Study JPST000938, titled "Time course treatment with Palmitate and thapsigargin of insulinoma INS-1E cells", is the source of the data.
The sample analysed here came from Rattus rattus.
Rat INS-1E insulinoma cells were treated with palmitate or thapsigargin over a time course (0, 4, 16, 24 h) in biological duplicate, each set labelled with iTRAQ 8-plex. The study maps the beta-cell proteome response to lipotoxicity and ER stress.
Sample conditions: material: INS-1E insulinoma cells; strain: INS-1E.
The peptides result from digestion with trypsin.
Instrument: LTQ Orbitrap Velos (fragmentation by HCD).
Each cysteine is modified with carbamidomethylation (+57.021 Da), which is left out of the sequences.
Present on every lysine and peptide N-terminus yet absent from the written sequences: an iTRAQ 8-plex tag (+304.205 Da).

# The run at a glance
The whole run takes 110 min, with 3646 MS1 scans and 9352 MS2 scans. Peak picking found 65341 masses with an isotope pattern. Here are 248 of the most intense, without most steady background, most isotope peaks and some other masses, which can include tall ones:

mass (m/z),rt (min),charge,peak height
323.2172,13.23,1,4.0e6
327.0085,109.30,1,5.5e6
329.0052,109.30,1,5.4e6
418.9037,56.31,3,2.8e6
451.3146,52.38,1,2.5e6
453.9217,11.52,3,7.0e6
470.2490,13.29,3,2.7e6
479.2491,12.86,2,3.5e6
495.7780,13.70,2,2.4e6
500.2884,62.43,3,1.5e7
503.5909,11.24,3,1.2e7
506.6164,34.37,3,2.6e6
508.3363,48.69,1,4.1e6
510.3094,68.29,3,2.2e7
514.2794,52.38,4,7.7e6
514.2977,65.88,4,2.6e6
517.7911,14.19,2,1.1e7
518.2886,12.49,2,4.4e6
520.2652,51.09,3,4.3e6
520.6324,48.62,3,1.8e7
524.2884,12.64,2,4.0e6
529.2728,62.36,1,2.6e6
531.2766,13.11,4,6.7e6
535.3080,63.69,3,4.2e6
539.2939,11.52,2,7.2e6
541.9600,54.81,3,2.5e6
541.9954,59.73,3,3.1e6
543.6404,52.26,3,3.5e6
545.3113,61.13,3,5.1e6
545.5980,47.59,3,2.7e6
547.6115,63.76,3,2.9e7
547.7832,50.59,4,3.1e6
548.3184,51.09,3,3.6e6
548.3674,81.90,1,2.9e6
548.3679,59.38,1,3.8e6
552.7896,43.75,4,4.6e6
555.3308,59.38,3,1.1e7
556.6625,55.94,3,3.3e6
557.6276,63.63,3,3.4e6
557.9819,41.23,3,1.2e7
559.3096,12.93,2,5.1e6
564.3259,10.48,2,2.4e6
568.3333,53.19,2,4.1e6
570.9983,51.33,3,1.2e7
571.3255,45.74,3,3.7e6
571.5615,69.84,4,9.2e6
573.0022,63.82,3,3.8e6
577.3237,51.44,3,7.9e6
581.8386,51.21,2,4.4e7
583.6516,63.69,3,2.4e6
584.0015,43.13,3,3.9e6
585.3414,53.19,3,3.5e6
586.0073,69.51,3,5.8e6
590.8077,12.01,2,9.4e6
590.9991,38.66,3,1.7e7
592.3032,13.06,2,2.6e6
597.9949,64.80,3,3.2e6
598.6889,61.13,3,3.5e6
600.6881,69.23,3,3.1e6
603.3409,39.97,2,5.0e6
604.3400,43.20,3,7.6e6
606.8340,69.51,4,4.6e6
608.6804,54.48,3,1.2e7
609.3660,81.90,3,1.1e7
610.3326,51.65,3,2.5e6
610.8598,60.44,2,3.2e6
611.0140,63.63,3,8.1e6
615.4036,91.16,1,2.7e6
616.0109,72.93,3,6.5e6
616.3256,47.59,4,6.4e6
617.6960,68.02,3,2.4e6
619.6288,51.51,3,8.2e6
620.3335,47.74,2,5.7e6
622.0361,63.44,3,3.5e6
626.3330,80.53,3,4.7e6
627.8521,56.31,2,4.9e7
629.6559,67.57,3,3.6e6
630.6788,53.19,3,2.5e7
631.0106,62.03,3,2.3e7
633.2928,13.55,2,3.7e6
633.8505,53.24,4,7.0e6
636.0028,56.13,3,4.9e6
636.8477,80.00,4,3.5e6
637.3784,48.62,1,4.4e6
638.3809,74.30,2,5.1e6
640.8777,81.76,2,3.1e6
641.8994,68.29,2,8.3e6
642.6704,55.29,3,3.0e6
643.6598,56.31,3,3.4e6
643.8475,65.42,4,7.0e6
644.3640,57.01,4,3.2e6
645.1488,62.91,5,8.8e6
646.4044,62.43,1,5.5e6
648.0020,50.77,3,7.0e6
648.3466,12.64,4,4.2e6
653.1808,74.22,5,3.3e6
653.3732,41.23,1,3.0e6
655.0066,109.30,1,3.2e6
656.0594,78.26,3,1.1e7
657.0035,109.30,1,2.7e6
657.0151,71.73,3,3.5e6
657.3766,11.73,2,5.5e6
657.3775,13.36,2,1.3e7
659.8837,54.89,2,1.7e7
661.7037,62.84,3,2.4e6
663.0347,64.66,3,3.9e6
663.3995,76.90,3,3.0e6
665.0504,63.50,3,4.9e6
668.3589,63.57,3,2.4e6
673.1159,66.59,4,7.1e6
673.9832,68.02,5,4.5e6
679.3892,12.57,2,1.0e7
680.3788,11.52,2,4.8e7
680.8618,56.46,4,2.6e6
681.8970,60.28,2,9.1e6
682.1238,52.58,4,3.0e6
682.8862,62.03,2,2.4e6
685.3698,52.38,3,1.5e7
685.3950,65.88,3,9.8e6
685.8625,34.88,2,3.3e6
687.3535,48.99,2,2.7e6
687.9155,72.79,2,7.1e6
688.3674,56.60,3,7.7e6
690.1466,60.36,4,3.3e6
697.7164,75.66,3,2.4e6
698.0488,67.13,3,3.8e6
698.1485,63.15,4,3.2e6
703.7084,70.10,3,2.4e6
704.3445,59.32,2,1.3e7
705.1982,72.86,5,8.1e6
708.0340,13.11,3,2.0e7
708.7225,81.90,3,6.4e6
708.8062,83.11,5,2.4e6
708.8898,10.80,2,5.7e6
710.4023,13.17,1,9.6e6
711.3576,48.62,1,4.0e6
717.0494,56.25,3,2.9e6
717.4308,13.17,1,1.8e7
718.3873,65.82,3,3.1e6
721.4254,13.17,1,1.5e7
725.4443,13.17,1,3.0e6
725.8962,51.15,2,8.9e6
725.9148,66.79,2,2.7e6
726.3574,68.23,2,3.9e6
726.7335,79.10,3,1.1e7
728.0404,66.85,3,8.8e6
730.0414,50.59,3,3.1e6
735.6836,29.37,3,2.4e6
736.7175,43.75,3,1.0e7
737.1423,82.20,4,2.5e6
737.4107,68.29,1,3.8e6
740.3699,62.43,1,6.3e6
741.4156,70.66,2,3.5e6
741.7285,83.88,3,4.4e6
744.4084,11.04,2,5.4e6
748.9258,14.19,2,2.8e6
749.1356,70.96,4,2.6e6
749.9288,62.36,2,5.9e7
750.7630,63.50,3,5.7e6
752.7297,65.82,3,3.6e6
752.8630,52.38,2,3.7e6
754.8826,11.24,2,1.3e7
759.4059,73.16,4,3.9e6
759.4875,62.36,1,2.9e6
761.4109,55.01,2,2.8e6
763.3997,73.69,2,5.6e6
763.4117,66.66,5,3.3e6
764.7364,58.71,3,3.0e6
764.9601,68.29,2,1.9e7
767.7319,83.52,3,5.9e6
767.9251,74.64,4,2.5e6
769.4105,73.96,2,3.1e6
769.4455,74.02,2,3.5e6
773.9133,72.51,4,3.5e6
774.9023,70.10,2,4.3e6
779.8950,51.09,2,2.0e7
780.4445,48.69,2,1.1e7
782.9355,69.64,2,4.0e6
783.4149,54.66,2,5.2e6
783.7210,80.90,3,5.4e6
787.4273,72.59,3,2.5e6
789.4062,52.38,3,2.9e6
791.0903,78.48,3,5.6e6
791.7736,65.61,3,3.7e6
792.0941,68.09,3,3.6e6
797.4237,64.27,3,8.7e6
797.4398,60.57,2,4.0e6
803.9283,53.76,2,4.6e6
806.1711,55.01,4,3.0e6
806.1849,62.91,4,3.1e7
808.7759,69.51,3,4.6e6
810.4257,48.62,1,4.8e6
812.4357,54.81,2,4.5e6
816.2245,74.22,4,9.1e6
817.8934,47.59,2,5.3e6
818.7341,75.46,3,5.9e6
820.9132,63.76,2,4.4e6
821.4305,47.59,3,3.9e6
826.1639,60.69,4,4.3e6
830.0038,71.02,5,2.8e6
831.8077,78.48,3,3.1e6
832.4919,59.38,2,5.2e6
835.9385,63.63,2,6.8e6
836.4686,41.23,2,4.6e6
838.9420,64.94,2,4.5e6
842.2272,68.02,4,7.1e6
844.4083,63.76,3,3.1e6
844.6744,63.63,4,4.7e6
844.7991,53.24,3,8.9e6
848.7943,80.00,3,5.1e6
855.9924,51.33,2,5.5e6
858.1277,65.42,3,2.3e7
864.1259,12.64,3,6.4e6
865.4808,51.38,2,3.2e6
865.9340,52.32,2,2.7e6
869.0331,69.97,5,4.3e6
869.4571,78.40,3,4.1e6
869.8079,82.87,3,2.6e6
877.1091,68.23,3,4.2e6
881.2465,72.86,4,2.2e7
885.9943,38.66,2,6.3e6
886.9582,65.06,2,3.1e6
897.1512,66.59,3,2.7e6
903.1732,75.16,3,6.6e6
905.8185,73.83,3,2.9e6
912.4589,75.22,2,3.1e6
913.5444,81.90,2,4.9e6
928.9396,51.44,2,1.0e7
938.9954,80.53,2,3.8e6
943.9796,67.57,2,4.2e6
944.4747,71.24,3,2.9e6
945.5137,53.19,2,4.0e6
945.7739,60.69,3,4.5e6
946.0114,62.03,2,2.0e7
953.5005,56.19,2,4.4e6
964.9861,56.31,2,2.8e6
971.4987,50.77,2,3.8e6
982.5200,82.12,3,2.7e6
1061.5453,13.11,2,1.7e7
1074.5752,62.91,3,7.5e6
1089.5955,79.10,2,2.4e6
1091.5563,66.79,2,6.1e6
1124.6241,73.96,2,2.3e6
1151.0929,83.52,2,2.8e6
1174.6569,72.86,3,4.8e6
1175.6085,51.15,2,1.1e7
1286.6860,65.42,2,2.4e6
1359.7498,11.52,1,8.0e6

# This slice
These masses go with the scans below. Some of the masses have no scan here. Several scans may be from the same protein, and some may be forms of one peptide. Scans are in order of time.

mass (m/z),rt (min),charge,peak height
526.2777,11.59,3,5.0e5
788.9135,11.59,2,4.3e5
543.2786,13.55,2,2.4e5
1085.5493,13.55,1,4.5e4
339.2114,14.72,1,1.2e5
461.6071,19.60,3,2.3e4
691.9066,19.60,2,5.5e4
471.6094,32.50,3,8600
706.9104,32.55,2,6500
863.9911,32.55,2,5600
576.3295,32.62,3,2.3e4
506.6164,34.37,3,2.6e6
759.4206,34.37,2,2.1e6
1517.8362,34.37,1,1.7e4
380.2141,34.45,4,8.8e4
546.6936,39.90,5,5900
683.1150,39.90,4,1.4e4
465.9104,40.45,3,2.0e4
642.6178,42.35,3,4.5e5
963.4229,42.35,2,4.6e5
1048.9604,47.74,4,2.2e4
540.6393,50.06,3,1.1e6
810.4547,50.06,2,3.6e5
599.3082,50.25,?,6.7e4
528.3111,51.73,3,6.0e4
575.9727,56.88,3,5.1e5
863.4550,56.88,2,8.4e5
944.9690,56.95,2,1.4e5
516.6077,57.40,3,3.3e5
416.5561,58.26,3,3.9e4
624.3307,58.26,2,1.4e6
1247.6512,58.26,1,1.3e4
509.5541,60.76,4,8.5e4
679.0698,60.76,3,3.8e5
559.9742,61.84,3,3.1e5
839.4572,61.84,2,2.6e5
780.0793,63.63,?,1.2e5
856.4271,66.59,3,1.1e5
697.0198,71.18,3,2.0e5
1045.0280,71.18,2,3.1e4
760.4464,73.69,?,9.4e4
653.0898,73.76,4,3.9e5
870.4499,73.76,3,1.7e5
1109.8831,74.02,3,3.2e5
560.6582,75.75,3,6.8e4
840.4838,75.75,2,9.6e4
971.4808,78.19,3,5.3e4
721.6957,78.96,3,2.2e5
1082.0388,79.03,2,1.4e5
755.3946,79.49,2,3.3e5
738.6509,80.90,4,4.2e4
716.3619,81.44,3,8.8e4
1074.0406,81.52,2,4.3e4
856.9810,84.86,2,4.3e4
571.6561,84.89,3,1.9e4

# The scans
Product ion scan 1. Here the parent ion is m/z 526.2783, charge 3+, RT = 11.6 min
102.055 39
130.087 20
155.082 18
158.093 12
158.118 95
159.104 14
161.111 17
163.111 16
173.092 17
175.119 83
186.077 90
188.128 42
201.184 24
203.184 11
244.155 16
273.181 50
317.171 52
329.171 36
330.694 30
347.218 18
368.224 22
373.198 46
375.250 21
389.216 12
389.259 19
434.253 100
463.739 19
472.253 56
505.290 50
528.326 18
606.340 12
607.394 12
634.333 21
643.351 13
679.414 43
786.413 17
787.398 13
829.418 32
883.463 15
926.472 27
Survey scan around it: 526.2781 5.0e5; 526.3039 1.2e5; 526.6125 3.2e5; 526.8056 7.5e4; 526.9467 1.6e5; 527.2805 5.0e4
Peak annotations: 175.119: y1; 389.259: y3; 273.181: y4²⁺; 330.694: y5²⁺; 472.253: y8²⁺; 434.253: b1; 505.290: b2; 634.333: b3; 158.093: y1-NH3; 528.326: y4-NH3; 643.351: y5-NH3; 829.418: y7-NH3; 926.472: y8-NH3; 463.739: y8-NH3²⁺; 606.340: a3; 155.082: int. PG; 102.055: Imm-E
Candidate: EAEPGEDRTIR
Confidence: 99%
From: N-alpha-acetyltransferase 30 (Naa30, D3ZWS6, Rattus norvegicus)

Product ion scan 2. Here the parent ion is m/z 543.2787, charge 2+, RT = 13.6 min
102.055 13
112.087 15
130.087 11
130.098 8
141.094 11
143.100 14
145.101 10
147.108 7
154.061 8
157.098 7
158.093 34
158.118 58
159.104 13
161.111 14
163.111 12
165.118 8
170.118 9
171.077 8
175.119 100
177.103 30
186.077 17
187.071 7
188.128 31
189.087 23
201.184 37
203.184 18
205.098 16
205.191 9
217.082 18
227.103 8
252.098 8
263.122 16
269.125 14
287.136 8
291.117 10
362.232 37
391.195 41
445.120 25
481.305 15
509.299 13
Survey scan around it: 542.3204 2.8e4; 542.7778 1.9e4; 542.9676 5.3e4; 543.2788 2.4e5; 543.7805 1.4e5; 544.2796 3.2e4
Peak annotations: 175.119: y1; 391.195: y3; 362.232: b1; 509.299: b2; 158.093: y1-NH3; 287.136: y2-NH3; 481.305: a2; 102.055: Imm-E; 112.087: Imm-R-NH3
Candidate: GFADSER
Confidence: 98%
From: Formin-binding protein 1-like (Fnbp1l, Q2HWF0, Rattus norvegicus)

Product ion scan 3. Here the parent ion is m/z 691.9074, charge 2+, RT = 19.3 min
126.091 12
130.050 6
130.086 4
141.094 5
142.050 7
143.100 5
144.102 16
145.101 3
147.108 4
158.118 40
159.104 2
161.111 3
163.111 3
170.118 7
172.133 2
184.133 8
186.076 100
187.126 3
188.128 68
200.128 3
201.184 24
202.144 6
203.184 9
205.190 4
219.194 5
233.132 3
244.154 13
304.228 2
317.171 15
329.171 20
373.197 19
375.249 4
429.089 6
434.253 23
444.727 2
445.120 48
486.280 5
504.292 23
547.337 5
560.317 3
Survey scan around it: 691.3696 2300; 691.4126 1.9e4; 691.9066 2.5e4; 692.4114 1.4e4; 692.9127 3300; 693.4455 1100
Peak annotations: 434.253: b1; 547.337: b2
Candidate: ELAQDAK
Confidence: 90%
From: Inositol 1,4,5-trisphosphate-gated calcium channel ITPR1 (Itpr1, P29994, Rattus norvegicus)

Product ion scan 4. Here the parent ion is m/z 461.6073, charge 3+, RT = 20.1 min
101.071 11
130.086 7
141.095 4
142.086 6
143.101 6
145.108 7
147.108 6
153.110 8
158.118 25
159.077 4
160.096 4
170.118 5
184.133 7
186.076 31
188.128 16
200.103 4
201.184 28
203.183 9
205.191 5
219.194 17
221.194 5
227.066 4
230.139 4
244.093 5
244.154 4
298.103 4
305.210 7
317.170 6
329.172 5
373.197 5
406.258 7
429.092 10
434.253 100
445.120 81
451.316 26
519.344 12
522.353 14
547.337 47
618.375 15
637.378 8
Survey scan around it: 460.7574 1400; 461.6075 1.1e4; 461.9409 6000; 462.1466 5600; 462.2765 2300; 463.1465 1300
Peak annotations: 451.316: y1; 522.353: y2; 637.378: y3; 434.253: b1; 547.337: b2; 618.375: b3; 406.258: a1; 519.344: a2; 101.071: Imm-Q; 305.210: intact tag
Candidate: ELAQDAK
Confidence: 99%
From: Inositol 1,4,5-trisphosphate-gated calcium channel ITPR1 (Itpr1, P29994, Rattus norvegicus)

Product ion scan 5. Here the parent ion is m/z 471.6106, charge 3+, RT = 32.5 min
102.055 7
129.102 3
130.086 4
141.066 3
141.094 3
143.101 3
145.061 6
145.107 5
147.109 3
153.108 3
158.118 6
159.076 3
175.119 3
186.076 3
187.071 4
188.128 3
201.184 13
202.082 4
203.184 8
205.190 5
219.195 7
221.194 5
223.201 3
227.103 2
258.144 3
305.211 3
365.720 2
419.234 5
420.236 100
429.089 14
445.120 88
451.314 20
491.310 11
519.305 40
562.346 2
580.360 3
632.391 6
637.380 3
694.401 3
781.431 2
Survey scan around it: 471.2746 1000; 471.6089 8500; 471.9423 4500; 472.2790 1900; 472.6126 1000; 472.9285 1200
Peak annotations: 451.314: y1; 580.360: y2; 637.380: y3; 694.401: y4; 781.431: y5; 420.236: b1; 519.305: b2; 632.391: b3; 562.346: y2-H2O; 491.310: a2; 145.061: int. SG; 159.076: int. GE-CO; 187.071: int. GE; 202.082: int. SGG; 258.144: int. LSG; 102.055: Imm-E; 305.211: intact tag
Candidate: DVLSGGEK
Confidence: 99%
From: ATP-binding cassette sub-family D member 1 (Abcd1, D3ZHR2, Rattus norvegicus) (or a close relative)

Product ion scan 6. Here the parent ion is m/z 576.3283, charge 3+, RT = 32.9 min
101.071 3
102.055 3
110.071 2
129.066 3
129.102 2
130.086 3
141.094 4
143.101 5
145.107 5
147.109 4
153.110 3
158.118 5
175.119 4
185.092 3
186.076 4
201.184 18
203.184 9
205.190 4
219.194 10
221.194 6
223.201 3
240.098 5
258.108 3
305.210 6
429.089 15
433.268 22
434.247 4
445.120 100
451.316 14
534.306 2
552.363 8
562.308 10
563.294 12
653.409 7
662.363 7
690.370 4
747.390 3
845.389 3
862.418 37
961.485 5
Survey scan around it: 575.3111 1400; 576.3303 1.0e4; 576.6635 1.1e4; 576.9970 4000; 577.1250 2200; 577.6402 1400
Peak annotations: 451.316: y1; 552.363: y2; 653.409: y3; 433.268: b1; 562.308: b2; 690.370: b3; 747.390: b4; 862.418: b5; 961.485: b6; 845.389: b5-NH3; 101.071: Imm-Q; 102.055: Imm-E; 305.210: intact tag
Candidate: QEQGDVLTTK
Confidence: 99%
From: Sortilin-related VPS10 domain containing receptor 2 (Sorcs2, D3ZW09, Rattus norvegicus)

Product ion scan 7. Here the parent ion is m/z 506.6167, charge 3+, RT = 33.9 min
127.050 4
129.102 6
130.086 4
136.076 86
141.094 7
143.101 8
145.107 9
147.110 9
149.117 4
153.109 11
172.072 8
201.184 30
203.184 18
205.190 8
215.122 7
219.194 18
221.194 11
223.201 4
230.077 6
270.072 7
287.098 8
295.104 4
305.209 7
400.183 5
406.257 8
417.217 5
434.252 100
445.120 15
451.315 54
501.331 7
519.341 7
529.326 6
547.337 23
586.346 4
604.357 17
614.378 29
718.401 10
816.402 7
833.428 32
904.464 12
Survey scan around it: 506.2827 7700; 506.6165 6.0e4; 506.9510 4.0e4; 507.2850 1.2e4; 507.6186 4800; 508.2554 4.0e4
Peak annotations: 451.315: y1; 614.378: y2; 434.252: b1; 547.337: b2; 604.357: b3; 718.401: b4; 833.428: b5; 904.464: b6; 529.326: b2-H2O; 586.346: b3-H2O; 816.402: b5-NH3; 406.257: a1; 519.341: a2; 172.072: int. GN; 230.077: int. ND; 287.098: int. GND; 400.183: int. LGND; 136.076: Imm-Y; 305.209: intact tag
Candidate: ELGNDAYK
Confidence: 99%
From: Stress-induced-phosphoprotein 1 (Stip1, O35814, Rattus norvegicus)

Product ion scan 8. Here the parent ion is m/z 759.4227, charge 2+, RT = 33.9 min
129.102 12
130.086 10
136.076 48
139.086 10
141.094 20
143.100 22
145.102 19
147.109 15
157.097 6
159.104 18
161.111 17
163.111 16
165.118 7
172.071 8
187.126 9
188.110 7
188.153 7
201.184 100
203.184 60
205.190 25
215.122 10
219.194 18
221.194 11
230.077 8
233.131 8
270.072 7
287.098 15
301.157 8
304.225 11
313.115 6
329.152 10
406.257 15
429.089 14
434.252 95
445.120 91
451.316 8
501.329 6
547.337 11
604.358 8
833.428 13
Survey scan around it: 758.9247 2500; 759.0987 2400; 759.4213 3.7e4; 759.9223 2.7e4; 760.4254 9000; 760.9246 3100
The same neutral mass as scan 7, in a different charge state and at about the same time. The peaks in common include scan 7's b1, b2, b3, b5 and y1.
Peak annotations: 451.316: y1; 434.252: b1; 547.337: b2; 604.358: b3; 833.428: b5; 406.257: a1; 287.098: int. GND; 136.076: Imm-Y
Candidate: ELGNDAYK
Confidence: 99%
From: Stress-induced-phosphoprotein 1 (Stip1, O35814, Rattus norvegicus)

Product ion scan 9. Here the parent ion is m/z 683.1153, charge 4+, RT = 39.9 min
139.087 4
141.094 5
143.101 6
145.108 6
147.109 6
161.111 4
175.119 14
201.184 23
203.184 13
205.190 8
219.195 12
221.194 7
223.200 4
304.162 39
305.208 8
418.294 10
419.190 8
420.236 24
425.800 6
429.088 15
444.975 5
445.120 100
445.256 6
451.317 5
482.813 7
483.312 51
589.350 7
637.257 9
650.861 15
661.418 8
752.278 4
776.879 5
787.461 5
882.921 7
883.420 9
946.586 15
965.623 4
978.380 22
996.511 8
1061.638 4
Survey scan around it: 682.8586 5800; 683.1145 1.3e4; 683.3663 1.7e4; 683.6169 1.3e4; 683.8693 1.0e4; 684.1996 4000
Peak annotations: 175.119: y1; 304.162: y2; 419.190: y3; 637.257: y4; 752.278: y5; 978.380: y7; 776.879: y10²⁺; 882.921: y12²⁺; 418.294: b1; 425.800: b2²⁺; 965.623: b3; 483.312: b3²⁺; 589.350: b5²⁺; 787.461: int. PDAAK; 305.208: intact tag; 883.420: y12²⁺ 13C
Candidate: IKDPDAAKPEDW[Dioxidation]DER
Confidence: 90%
From: Calreticulin (Calr, P18418, Rattus norvegicus)

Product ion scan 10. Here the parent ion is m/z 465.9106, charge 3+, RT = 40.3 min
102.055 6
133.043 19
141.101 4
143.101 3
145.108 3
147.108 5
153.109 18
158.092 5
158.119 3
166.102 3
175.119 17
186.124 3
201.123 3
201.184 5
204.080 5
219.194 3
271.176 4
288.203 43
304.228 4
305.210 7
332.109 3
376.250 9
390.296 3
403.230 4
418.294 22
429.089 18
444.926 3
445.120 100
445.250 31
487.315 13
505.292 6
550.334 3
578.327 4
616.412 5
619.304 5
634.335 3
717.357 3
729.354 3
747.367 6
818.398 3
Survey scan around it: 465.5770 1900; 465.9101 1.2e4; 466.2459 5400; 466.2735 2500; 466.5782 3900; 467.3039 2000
Peak annotations: 175.119: y1; 288.203: y2; 403.230: y3; 619.304: y5; 747.367: y7; 818.398: y8; 418.294: b1; 578.327: b2; 158.092: y1-NH3; 271.176: y2-NH3; 729.354: y7-H2O; 550.334: a2; 332.109: int. SED; 102.055: Imm-E; 133.043: Imm-C(cam); 305.210: intact tag
Candidate: LCAGASEDIR
Confidence: 99%
From: Unconventional myosin-VI (Myo6, A0A8I6ACM8, Rattus norvegicus)

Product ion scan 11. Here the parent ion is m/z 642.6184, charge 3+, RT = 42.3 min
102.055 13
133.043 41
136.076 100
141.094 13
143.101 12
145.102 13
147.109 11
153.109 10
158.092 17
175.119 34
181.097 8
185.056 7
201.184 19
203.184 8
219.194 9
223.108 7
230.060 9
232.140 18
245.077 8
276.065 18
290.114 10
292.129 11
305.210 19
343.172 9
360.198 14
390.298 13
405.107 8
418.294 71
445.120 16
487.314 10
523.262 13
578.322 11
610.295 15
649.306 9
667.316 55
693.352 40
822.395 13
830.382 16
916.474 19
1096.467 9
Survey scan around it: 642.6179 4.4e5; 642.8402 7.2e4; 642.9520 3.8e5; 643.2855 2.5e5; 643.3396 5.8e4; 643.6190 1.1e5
Peak annotations: 175.119: y1; 232.140: y2; 360.198: y3; 523.262: y4; 610.295: y5; 667.316: y6; 830.382: y7; 418.294: b1; 578.322: b2; 693.352: b3; 822.395: b4; 1096.467: b6; 158.092: y1-NH3; 343.172: y3-NH3; 649.306: y6-H2O; 390.298: a1; 245.077: int. DE; 276.065: int. CD; 292.129: int. YQ; 405.107: int. CDE; 102.055: Imm-E; 133.043: Imm-C(cam); 136.076: Imm-Y; 305.210: intact tag
Candidate: ICDECNYGSYQGR
Confidence: 99%
From: PHD finger-like domain-containing protein 5A (Phf5a, P83871, Rattus norvegicus)

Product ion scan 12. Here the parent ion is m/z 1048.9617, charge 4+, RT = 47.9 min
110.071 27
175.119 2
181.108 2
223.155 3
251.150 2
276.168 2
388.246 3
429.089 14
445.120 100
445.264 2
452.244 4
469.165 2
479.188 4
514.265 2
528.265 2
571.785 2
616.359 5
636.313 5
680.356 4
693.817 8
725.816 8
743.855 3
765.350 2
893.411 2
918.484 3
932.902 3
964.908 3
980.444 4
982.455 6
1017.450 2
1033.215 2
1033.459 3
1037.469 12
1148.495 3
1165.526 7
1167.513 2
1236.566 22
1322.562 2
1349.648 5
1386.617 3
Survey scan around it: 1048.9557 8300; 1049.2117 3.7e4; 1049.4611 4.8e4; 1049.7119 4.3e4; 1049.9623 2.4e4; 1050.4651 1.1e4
Peak annotations: 175.119: y1; 276.168: y2; 636.313: y5; 765.350: y6; 893.411: y7; 980.444: y8; 1037.469: y9; 1165.526: y10; 1236.566: y11; 1349.648: y12; 743.855: y13²⁺; 452.244: b1; 680.356: b3; 982.455: b6; 725.816: b10²⁺; 964.908: b14²⁺; 1148.495: y10-NH3; 616.359: b3-CH4SO; 1386.617: b10-CH4SO; 223.155: int. HI-CO; 251.150: int. HI; 469.165: int. HSED; 479.188: int. DPEH; 110.071: Imm-H
Candidate: M[Oxidation]LDACAHSEDPEHDISGEM[Oxidation]SSAHIAQGSQESCITR
Confidence: 90%
From: Ubiquitin carboxyl-terminal hydrolase 34 (Usp34, A0A8I5ZVK3, Rattus norvegicus)

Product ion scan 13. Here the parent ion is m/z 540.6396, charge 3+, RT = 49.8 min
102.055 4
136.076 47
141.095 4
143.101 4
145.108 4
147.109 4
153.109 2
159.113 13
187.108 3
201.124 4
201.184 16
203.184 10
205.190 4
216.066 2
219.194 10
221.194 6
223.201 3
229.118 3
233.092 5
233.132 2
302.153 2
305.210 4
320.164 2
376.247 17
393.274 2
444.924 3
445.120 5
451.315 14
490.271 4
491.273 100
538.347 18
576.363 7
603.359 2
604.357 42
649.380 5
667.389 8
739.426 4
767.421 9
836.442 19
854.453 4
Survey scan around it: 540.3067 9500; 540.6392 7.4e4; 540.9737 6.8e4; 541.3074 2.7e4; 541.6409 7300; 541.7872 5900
Peak annotations: 451.315: y1; 538.347: y2; 667.389: y3; 376.247: b1; 491.273: b2; 604.357: b3; 767.421: b4; 854.453: b5; 649.380: y3-H2O; 836.442: b5-H2O; 576.363: a3; 739.426: a4; 159.113: int. SV-CO; 187.108: int. SV; 201.124: int. DL-CO; 229.118: int. DL; 102.055: Imm-E; 136.076: Imm-Y; 305.210: intact tag
Candidate: ADLYSVESK
Confidence: 99%
From: Omega-amidase NIT2 (Nit2, Q497B0, Rattus norvegicus)

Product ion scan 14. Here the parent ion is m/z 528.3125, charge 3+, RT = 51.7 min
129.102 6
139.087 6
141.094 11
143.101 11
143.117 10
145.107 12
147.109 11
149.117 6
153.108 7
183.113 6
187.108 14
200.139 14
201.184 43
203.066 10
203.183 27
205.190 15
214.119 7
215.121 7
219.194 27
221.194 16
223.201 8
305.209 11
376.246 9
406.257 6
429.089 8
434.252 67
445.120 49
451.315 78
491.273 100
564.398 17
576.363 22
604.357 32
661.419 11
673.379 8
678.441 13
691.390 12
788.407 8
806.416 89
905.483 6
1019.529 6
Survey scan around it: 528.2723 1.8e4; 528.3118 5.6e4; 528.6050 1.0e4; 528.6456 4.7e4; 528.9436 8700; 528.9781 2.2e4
Peak annotations: 451.315: y1; 564.398: y2; 678.441: y3; 434.252: b1; 491.273: b2; 604.357: b3; 691.390: b4; 806.416: b5; 905.483: b6; 1019.529: b7; 661.419: y3-NH3; 673.379: b4-H2O; 788.407: b5-H2O; 406.257: a1; 576.363: a3; 203.066: int. SD; 214.119: int. VN; 305.209: intact tag
Candidate: EGLSDVNLK
Confidence: 99%
From: EEF1A lysine methyltransferase 2 (Eef1akmt2, A0A8I5ZLB6, Rattus norvegicus)

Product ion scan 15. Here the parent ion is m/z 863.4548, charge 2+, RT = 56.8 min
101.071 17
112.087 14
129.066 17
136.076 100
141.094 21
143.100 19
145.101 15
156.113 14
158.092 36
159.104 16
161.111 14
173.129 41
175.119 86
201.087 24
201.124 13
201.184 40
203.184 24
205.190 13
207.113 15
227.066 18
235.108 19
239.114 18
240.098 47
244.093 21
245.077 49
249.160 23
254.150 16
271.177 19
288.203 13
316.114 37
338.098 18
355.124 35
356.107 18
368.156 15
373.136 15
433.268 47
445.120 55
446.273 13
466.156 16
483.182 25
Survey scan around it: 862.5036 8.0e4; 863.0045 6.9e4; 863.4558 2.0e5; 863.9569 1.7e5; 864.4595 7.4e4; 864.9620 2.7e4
Peak annotations: 175.119: y1; 288.203: y2; 446.273: y4; 433.268: b1; 158.092: y1-NH3; 271.177: y2-NH3; 316.114: int. DEA; 355.124: int. QDE-H2O; 373.136: int. QDE; 101.071: Imm-Q; 112.087: Imm-R-NH3; 136.076: Imm-Y
Candidate: QQQDEAYLASLR
Confidence: 90%
From: FAS-associated factor 2 (Faf2, Q5BK32, Rattus norvegicus)

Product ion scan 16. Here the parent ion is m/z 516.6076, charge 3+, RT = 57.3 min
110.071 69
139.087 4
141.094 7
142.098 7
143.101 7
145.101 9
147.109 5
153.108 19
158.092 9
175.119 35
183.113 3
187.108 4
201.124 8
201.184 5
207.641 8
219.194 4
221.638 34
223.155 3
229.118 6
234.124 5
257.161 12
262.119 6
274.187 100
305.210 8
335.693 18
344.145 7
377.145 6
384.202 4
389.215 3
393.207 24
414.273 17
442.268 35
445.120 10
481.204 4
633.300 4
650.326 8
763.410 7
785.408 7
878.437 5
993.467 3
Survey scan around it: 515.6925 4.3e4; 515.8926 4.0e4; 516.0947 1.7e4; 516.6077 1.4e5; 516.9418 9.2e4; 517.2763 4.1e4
Peak annotations: 175.119: y1; 274.187: y2; 389.215: y3; 650.326: y5; 763.410: y6; 878.437: y7; 993.467: y8; 442.268: b1; 221.638: b1²⁺; 335.693: b3²⁺; 785.408: b4; 393.207: b4²⁺; 158.092: y1-NH3; 257.161: y2-NH3; 633.300: y5-NH3; 384.202: b4-H2O²⁺; 414.273: a1; 201.124: int. LD-CO; 229.118: int. LD; 234.124: int. NF-CO; 262.119: int. NF; 344.145: int. LDD; 377.145: int. NFD; 110.071: Imm-H; 305.210: intact tag
Candidate: HLDDINFDVR
Confidence: 99%
From: UTP20 small subunit processome component (Utp20, F1LXT3, Rattus norvegicus)

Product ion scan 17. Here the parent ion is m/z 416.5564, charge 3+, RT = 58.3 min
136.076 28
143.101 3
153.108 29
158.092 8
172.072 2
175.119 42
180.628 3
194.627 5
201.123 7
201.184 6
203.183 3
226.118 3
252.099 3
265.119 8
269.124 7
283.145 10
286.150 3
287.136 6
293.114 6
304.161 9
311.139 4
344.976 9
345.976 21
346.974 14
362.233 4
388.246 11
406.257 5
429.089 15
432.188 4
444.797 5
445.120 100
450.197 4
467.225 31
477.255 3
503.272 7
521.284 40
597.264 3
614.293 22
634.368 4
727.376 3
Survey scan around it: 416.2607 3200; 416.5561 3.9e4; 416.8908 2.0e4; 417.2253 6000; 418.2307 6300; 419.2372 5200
Peak annotations: 175.119: y1; 304.161: y2; 467.225: y3; 614.293: y4; 727.376: y5; 406.257: b1; 521.284: b2; 634.368: b3; 158.092: y1-NH3; 286.150: y2-H2O; 287.136: y2-NH3; 450.197: y3-NH3; 597.264: y4-NH3; 503.272: b2-H2O; 265.119: int. YE-CO; 283.145: int. FY-CO; 293.114: int. YE; 311.139: int. FY; 136.076: Imm-Y
Candidate: TDLFYER
Confidence: 99%
From: PHD finger-like domain-containing protein 5A (Phf5a, P83871, Rattus norvegicus)

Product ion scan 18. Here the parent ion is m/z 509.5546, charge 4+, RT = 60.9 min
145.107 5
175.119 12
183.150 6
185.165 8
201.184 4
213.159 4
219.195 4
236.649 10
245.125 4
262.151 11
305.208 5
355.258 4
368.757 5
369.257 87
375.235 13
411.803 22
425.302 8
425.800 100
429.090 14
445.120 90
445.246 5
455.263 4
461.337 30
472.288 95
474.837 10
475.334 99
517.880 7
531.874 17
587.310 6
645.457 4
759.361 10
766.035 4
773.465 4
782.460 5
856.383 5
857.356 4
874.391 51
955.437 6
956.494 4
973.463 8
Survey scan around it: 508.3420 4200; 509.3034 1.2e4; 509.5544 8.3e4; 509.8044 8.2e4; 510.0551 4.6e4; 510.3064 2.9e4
Peak annotations: 175.119: y1; 262.151: y2; 375.235: y3; 472.288: y4; 236.649: y4²⁺; 587.310: y5; 759.361: y7; 874.391: y8; 973.463: y9; 369.257: b1²⁺; 425.800: b2²⁺; 475.334: b3²⁺; 531.874: b4²⁺; 782.460: b9²⁺; 245.125: y2-NH3; 455.263: y4-NH3; 856.383: y8-H2O; 857.356: y8-NH3; 955.437: y9-H2O; 773.465: b9-H2O²⁺; 185.165: int. LV-CO; 213.159: int. LV; 305.208: intact tag
Candidate: KLVIVN[Deamidated]GDDPLSR
Confidence: 90%
From: DNA-directed RNA polymerase subunit (Polr2a, D4A5A6, Rattus norvegicus)

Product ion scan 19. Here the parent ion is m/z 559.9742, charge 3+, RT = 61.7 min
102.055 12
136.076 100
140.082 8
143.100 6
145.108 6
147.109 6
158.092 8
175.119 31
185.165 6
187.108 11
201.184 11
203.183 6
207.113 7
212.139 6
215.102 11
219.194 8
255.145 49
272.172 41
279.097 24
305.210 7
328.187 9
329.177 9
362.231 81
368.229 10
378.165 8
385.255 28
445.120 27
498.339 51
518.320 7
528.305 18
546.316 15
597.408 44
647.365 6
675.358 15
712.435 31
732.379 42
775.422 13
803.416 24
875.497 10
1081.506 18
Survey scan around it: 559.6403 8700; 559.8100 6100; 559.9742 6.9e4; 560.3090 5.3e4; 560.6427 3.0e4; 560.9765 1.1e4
Peak annotations: 175.119: y1; 272.172: y2; 385.255: y3; 498.339: y4; 597.408: y5; 712.435: y6; 875.497: y7; 362.231: b1; 546.316: b3; 675.358: b4; 732.379: b5; 803.416: b6; 1081.506: b8; 158.092: y1-NH3; 255.145: y2-NH3; 368.229: y3-NH3; 528.305: b3-H2O; 518.320: a3; 647.365: a4; 775.422: a6; 187.108: int. DV-CO; 215.102: int. DV; 279.097: int. YD; 328.187: int. DVI; 378.165: int. YDV; 102.055: Imm-E; 136.076: Imm-Y; 305.210: intact tag
Candidate: GPSEGAYDVILPR
Confidence: 99%
From: G-protein coupled receptor family C group 5 member C (Gprc5c, Q3KRC4, Rattus norvegicus)

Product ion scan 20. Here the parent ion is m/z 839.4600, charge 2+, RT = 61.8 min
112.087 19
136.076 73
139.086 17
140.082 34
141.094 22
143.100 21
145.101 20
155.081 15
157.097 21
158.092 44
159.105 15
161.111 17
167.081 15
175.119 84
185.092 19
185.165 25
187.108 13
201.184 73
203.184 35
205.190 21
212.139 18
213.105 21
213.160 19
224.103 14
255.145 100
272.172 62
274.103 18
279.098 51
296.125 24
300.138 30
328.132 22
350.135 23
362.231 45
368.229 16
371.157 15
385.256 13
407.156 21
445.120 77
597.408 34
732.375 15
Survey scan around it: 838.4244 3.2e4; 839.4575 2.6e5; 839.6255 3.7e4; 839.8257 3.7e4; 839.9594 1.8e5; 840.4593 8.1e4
Same neutral mass as scan 19, at another charge and at about the same time. Shared peaks include that scan's b1, b5, y1, y2, y3 and y5.
Peak annotations: 175.119: y1; 272.172: y2; 385.256: y3; 597.408: y5; 362.231: b1; 732.375: b5; 158.092: y1-NH3; 255.145: y2-NH3; 368.229: y3-NH3; 274.103: int. SEG; 350.135: int. AYD; 371.157: int. PSEG; 407.156: int. GAYD; 112.087: Imm-R-NH3; 136.076: Imm-Y
Candidate: GPSEGAYDVILPR
Confidence: 99%
From: G-protein coupled receptor family C group 5 member C (Gprc5c, Q3KRC4, Rattus norvegicus)

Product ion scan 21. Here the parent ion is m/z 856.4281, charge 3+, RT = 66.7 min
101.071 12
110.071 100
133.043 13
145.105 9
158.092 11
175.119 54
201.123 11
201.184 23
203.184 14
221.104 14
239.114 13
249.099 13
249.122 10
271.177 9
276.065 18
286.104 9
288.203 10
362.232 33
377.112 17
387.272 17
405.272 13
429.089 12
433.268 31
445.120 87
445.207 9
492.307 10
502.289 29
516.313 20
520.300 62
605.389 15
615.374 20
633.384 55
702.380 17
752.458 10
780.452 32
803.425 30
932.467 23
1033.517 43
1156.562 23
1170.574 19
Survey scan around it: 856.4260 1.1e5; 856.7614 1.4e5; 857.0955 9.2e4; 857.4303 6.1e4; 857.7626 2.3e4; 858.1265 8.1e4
Peak annotations: 175.119: y1; 288.203: y2; 387.272: y3; 516.313: y4; 702.380: y6; 803.425: y7; 932.467: y8; 1033.517: y9; 1170.574: y10; 362.232: b1; 433.268: b2; 520.300: b3; 633.384: b4; 780.452: b5; 1156.562: b8; 158.092: y1-NH3; 271.177: y2-NH3; 502.289: b3-H2O; 615.374: b4-H2O; 405.272: a2; 492.307: a3; 605.389: a4; 752.458: a5; 201.123: int. SL; 221.104: int. HT-H2O; 239.114: int. HT; 249.122: int. FT; 276.065: int. CD; 377.112: int. TCD; 101.071: Imm-Q; 110.071: Imm-H; 133.043: Imm-C(cam)
Candidate: GASLFTCDLQHTETGEEVLR
Confidence: 99%
From: VPS39 subunit of HOPS complex (Vps39, A0A0G2KA50, Rattus norvegicus)

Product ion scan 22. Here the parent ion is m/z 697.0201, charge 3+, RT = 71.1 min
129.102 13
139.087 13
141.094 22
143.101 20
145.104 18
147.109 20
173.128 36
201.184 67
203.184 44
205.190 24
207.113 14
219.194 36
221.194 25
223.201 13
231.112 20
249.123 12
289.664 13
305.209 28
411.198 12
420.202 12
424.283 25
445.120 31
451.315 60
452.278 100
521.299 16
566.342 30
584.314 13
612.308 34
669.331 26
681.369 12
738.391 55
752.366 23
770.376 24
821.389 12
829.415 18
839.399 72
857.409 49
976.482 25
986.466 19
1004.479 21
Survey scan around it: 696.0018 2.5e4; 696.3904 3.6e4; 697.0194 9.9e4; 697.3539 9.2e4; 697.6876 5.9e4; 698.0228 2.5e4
Peak annotations: 451.315: y1; 566.342: y2; 681.369: y3; 738.391: y4; 452.278: b1; 612.308: b2; 669.331: b3; 770.376: b4; 857.409: b5; 1004.479: b6; 752.366: b4-H2O; 839.399: b5-H2O; 986.466: b6-H2O; 424.283: a1; 584.314: a2; 829.415: a5; 976.482: a6; 231.112: int. FT-H2O; 249.123: int. FT; 305.209: intact tag
Candidate: FCGTSFFTVGDDK
Confidence: 99%
From: DDB1- and CUL4-associated factor 13 (Dcaf13, F1M7P1, Rattus norvegicus)

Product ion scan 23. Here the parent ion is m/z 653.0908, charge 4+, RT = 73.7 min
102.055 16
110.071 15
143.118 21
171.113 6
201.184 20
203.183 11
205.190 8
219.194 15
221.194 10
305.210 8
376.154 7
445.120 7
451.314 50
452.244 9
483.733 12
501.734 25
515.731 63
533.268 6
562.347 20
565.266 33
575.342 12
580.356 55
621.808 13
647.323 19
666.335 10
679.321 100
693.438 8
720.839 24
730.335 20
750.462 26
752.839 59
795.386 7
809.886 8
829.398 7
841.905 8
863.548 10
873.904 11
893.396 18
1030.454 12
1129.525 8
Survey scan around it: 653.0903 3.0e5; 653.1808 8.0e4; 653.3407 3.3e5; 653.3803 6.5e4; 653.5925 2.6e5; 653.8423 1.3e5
Peak annotations: 451.314: y1; 580.356: y2; 693.438: y3; 750.462: y4; 863.548: y5; 452.244: b1; 730.335: b3; 893.396: b4; 1030.454: b5; 515.731: b5²⁺; 1129.525: b6; 565.266: b6²⁺; 621.808: b7²⁺; 679.321: b8²⁺; 752.839: b9²⁺; 873.904: b11²⁺; 562.347: y2-H2O; 666.335: b3-CH4SO; 829.398: b4-CH4SO; 143.118: int. LG-CO; 171.113: int. LG; 376.154: int. LDM[Oxidation]; 102.055: Imm-E; 110.071: Imm-H; 305.210: intact tag
Candidate: M[Oxidation]YDYHVLDM[Oxidation]IELGIEK
Confidence: 99%
From: Ribosome production factor 2 homolog (Rpf2, A0A8I5ZMX0, Rattus norvegicus)

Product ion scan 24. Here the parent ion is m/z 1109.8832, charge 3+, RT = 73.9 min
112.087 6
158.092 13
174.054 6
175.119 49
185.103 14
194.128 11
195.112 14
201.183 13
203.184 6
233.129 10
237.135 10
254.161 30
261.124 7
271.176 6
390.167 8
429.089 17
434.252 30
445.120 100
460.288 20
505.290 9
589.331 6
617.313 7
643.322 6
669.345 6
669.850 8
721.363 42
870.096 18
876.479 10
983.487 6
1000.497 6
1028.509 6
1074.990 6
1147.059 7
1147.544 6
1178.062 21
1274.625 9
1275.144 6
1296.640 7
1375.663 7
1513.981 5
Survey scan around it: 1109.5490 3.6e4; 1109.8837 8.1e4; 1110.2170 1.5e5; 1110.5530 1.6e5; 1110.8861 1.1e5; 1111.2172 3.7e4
Peak annotations: 175.119: y1; 460.288: y4; 589.331: y5; 876.479: y8; 669.345: y11²⁺; 434.252: b1; 505.290: b2; 721.363: b4; 158.092: y1-NH3; 271.176: y2-NH3; 617.313: y10-NH3²⁺; 390.167: int. PYE; 643.322: int. PRPYE; 112.087: Imm-R-NH3; 669.850: y11²⁺ 13C
Candidate: EATDPRPYEAENAIESW[Dioxidation]RTSVETALR
Confidence: 35%
Could also be: something else (65%)
From: F-actin-capping protein subunit alpha-2 (Capza2, Q3T1K5, Rattus norvegicus), if the peptide is right

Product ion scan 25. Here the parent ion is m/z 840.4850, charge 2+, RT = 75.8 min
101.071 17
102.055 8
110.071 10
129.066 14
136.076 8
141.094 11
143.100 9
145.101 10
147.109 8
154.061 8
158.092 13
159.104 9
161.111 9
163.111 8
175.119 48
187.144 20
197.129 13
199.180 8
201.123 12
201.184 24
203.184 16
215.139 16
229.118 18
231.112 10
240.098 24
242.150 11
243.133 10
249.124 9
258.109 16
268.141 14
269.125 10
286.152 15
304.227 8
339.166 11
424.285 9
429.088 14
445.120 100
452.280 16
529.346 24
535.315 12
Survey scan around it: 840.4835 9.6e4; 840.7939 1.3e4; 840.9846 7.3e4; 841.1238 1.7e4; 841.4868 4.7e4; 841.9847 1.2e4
Peak annotations: 175.119: y1; 529.346: y4; 452.280: b1; 158.092: y1-NH3; 286.152: y2-NH3; 535.315: b2-H2O; 424.285: a1; 101.071: Imm-Q; 102.055: Imm-E
Candidate: FTIEQIDLLQR
Confidence: 90%
From: Homeobox containing 1 (Hmbox1, A0A8I5Y5F7, Rattus norvegicus)

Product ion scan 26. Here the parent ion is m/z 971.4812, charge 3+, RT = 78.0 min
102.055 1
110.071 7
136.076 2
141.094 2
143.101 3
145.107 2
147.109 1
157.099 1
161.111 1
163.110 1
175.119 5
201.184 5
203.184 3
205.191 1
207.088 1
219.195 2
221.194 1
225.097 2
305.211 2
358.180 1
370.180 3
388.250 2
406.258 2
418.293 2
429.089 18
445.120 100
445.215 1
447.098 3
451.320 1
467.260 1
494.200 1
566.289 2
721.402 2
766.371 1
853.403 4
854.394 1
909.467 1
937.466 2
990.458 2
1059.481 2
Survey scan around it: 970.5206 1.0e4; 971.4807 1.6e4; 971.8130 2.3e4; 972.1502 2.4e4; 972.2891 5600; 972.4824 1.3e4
Peak annotations: none made
Candidate: unidentified

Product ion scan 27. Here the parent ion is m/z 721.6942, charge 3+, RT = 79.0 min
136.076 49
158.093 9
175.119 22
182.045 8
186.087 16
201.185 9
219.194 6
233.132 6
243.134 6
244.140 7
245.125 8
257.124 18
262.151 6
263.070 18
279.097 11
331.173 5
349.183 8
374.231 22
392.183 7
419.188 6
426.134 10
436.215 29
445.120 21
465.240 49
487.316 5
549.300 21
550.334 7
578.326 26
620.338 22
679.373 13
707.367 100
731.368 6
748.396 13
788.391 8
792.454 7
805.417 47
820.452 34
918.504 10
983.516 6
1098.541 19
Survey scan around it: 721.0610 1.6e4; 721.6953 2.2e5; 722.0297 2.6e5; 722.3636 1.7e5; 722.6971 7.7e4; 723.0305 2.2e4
Peak annotations: 175.119: y1; 262.151: y2; 349.183: y3; 436.215: y4; 549.300: y5; 620.338: y6; 748.396: y7; 805.417: y8; 918.504: y9; 465.240: b1; 578.326: b2; 707.367: b3; 820.452: b4; 983.516: b5; 1098.541: b6; 158.093: y1-NH3; 244.140: y2-H2O; 245.125: y2-NH3; 331.173: y3-H2O; 419.188: y4-NH3; 731.368: y7-NH3; 788.391: y8-NH3; 550.334: a2; 679.373: a3; 792.454: a4; 186.087: int. GQ; 243.134: int. LE; 257.124: int. GQA; 263.070: int. DM[Oxidation]; 279.097: int. YD; 392.183: int. IYD; 426.134: int. YDM[Oxidation]; 136.076: Imm-Y
Candidate: CLEIYDM[Oxidation]IGQAISSSR
Confidence: 99%
From: E3 ubiquitin-protein ligase UBR4 (Ubr4, Q2TL32, Rattus norvegicus)

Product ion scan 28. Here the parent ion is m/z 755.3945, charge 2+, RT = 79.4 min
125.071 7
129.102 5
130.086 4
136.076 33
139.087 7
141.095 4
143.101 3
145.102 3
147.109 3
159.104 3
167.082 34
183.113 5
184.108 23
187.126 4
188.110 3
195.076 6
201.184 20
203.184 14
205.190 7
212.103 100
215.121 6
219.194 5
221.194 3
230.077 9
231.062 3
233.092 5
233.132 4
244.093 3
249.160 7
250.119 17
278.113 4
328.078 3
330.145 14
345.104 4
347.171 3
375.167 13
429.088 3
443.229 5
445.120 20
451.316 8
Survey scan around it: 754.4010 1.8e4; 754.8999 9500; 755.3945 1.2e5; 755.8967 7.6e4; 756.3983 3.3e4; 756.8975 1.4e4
Peak annotations: none made
Candidate: none found

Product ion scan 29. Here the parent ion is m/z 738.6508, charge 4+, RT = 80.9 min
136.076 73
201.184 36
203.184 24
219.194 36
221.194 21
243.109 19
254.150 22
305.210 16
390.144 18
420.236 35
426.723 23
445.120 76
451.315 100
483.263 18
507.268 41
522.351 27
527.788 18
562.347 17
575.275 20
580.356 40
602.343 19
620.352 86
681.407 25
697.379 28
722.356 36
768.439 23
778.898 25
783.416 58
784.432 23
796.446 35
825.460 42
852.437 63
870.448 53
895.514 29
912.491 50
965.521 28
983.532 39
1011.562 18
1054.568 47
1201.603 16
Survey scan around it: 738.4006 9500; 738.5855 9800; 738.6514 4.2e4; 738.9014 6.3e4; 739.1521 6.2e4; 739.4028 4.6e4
Peak annotations: 451.315: y1; 580.356: y2; 681.407: y3; 768.439: y4; 825.460: y5; 912.491: y6; 1011.562: y7; 420.236: b1; 507.268: b2; 620.352: b3; 783.416: b4; 870.448: b5; 983.532: b6; 1054.568: b7; 1201.603: b8; 562.347: y2-H2O; 602.343: b3-H2O; 852.437: b5-H2O; 965.521: b6-H2O; 243.109: int. NQ; 390.144: int. M[Oxidation]NQ; 136.076: Imm-Y; 305.210: intact tag; 784.432: b4 13C
Candidate: DSIYSLAM[Oxidation]NQLGTIIVSGSTEK
Confidence: 99%
From: WD repeat-containing protein 48 (Wdr48, A6I3Y0, Rattus norvegicus)

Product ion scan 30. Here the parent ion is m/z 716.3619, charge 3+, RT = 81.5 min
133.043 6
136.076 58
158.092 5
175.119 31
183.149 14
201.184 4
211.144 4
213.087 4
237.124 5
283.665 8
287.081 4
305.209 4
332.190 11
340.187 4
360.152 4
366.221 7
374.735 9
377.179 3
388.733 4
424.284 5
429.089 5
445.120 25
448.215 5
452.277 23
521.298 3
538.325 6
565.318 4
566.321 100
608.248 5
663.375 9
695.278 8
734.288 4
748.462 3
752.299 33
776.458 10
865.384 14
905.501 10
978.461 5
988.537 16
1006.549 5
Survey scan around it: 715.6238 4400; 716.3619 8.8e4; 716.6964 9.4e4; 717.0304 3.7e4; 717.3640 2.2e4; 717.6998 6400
Peak annotations: 175.119: y1; 377.179: y3; 448.215: y4; 608.248: y5; 695.278: y6; 752.299: y7; 865.384: y8; 978.461: y9; 452.277: b1; 566.321: b2; 663.375: b3; 776.458: b4; 905.501: b5; 1006.549: b6; 158.092: y1-NH3; 360.152: y3-NH3; 734.288: y7-H2O; 988.537: b6-H2O; 424.284: a1; 538.325: a2; 748.462: a4; 183.149: int. PI-CO; 211.144: int. PI; 340.187: int. PIE; 133.043: Imm-C(cam); 136.076: Imm-Y; 305.209: intact tag
Candidate: FNPIETYLLGSCASDR
Confidence: 99%
From: DDB1- and CUL4-associated factor 13 (Dcaf13, F1M7P1, Rattus norvegicus)

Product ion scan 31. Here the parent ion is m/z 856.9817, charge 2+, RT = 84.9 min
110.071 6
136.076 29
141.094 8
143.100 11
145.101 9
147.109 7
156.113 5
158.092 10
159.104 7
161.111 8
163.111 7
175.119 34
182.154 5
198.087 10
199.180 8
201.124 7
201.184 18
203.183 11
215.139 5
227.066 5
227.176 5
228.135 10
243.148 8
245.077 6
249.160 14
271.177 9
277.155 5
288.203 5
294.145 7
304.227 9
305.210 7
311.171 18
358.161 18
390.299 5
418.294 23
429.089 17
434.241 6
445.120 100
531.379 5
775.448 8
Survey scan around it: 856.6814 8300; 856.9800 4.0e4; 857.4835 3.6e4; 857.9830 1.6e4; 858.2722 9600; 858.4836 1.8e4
Peak annotations: 175.119: y1; 288.203: y2; 418.294: b1; 531.379: b2; 775.448: b4; 158.092: y1-NH3; 271.177: y2-NH3; 434.241: y3-NH3; 390.299: a1; 358.161: int. LED; 136.076: Imm-Y; 305.210: intact tag
Candidate: ILEDLNM[Oxidation]LYIR
Confidence: 99%
From: Rhotekin (Rtkn, Q6V7V2, Rattus norvegicus)

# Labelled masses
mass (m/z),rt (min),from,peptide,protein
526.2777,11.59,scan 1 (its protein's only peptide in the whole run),EAEPGEDRTIR,Naa30 (rests on one peptide)
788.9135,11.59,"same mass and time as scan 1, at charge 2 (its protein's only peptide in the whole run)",EAEPGEDRTIR,Naa30 (rests on one peptide)
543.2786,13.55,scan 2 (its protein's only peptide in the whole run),GFADSER,Fnbp1l (rests on one peptide)
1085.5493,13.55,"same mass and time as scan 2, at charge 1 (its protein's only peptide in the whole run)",GFADSER,Fnbp1l (rests on one peptide)
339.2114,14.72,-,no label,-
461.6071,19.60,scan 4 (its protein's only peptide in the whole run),ELAQDAK,Itpr1 (rests on one peptide)
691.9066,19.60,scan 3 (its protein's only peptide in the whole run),ELAQDAK,Itpr1 (rests on one peptide)
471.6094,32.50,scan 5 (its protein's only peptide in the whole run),DVLSGGEK,Abcd1 (or a close relative) (rests on one peptide)
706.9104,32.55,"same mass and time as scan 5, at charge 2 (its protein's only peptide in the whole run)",DVLSGGEK,Abcd1 (or a close relative) (rests on one peptide)
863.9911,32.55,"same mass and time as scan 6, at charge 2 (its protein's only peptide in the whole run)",QEQGDVLTTK,Sorcs2 (rests on one peptide)
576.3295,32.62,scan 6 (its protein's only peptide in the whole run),QEQGDVLTTK,Sorcs2 (rests on one peptide)
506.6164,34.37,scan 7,ELGNDAYK,Stip1
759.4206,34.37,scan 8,ELGNDAYK,Stip1
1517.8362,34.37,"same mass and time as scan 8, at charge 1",ELGNDAYK,Stip1
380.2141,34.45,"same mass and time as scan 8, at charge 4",ELGNDAYK,Stip1
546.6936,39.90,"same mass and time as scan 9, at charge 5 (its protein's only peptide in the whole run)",IKDPDAAKPEDW[Dioxidation]DER,Calr (rests on one peptide)
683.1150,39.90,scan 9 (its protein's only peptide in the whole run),IKDPDAAKPEDW[Dioxidation]DER,Calr (rests on one peptide)
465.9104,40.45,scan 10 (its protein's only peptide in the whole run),LCAGASEDIR,Myo6 (rests on one peptide)
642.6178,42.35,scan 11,ICDECNYGSYQGR,Phf5a
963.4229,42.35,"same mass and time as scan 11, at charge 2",ICDECNYGSYQGR,Phf5a
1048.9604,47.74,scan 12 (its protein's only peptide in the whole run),M[Oxidation]LDACAHSEDPEHDISGEM[Oxidation]SSAHIAQGSQESCITR,Usp34 (rests on one peptide)
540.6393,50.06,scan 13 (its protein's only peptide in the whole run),ADLYSVESK,Nit2 (rests on one peptide)
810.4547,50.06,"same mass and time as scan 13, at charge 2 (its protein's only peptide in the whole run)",ADLYSVESK,Nit2 (rests on one peptide)
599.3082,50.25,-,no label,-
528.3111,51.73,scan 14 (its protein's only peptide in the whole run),EGLSDVNLK,Eef1akmt2 (rests on one peptide)
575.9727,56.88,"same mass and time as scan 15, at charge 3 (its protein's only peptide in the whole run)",QQQDEAYLASLR,Faf2 (rests on one peptide)
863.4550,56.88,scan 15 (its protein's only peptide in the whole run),QQQDEAYLASLR,Faf2 (rests on one peptide)
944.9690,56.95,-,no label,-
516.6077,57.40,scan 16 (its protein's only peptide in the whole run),HLDDINFDVR,Utp20 (rests on one peptide)
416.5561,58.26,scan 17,TDLFYER,Phf5a
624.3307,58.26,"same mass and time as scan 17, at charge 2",TDLFYER,Phf5a
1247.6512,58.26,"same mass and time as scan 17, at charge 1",TDLFYER,Phf5a
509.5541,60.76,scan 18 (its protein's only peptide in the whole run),KLVIVN[Deamidated]GDDPLSR,Polr2a (rests on one peptide)
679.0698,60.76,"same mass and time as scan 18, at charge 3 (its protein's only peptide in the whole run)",KLVIVN[Deamidated]GDDPLSR,Polr2a (rests on one peptide)
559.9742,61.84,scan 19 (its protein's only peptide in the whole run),GPSEGAYDVILPR,Gprc5c (rests on one peptide)
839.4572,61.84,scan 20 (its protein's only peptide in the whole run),GPSEGAYDVILPR,Gprc5c (rests on one peptide)
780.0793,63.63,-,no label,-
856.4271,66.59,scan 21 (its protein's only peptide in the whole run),GASLFTCDLQHTETGEEVLR,Vps39 (rests on one peptide)
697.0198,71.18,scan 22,FCGTSFFTVGDDK,Dcaf13
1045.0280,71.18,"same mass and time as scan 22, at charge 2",FCGTSFFTVGDDK,Dcaf13
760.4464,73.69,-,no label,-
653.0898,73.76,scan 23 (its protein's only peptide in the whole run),M[Oxidation]YDYHVLDM[Oxidation]IELGIEK,Rpf2 (rests on one peptide)
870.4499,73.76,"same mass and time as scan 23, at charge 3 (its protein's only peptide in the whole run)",M[Oxidation]YDYHVLDM[Oxidation]IELGIEK,Rpf2 (rests on one peptide)
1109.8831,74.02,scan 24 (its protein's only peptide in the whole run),EATDPRPYEAENAIESW[Dioxidation]RTSVETALR (only a guess),"Capza2, if the peptide is right (rests on one peptide)"
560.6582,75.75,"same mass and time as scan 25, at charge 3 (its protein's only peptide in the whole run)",FTIEQIDLLQR,Hmbox1 (rests on one peptide)
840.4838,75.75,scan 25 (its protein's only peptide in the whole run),FTIEQIDLLQR,Hmbox1 (rests on one peptide)
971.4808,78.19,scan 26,no label,-
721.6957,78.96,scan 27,CLEIYDM[Oxidation]IGQAISSSR,Ubr4
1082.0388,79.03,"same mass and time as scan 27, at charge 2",CLEIYDM[Oxidation]IGQAISSSR,Ubr4
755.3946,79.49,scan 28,no label,-
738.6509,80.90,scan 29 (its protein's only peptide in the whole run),DSIYSLAM[Oxidation]NQLGTIIVSGSTEK,Wdr48 (rests on one peptide)
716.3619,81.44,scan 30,FNPIETYLLGSCASDR,Dcaf13
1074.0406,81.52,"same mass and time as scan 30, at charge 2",FNPIETYLLGSCASDR,Dcaf13
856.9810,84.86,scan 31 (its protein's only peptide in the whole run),ILEDLNM[Oxidation]LYIR,Rtkn (rests on one peptide)
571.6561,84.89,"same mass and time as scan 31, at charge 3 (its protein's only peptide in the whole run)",ILEDLNM[Oxidation]LYIR,Rtkn (rests on one peptide)

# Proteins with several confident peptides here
- Scans 11 and 17: 2 peptides of PHD finger-like domain-containing protein 5A (Phf5a, P83871, Rattus norvegicus). These scans cover residues 45-57 and 96-102 of its 110 residues.
- Scans 22 and 30: 2 peptides of DDB1- and CUL4-associated factor 13 (Dcaf13, F1M7P1, Rattus norvegicus). These scans cover residues 119-131 and 204-219 of its 445 residues.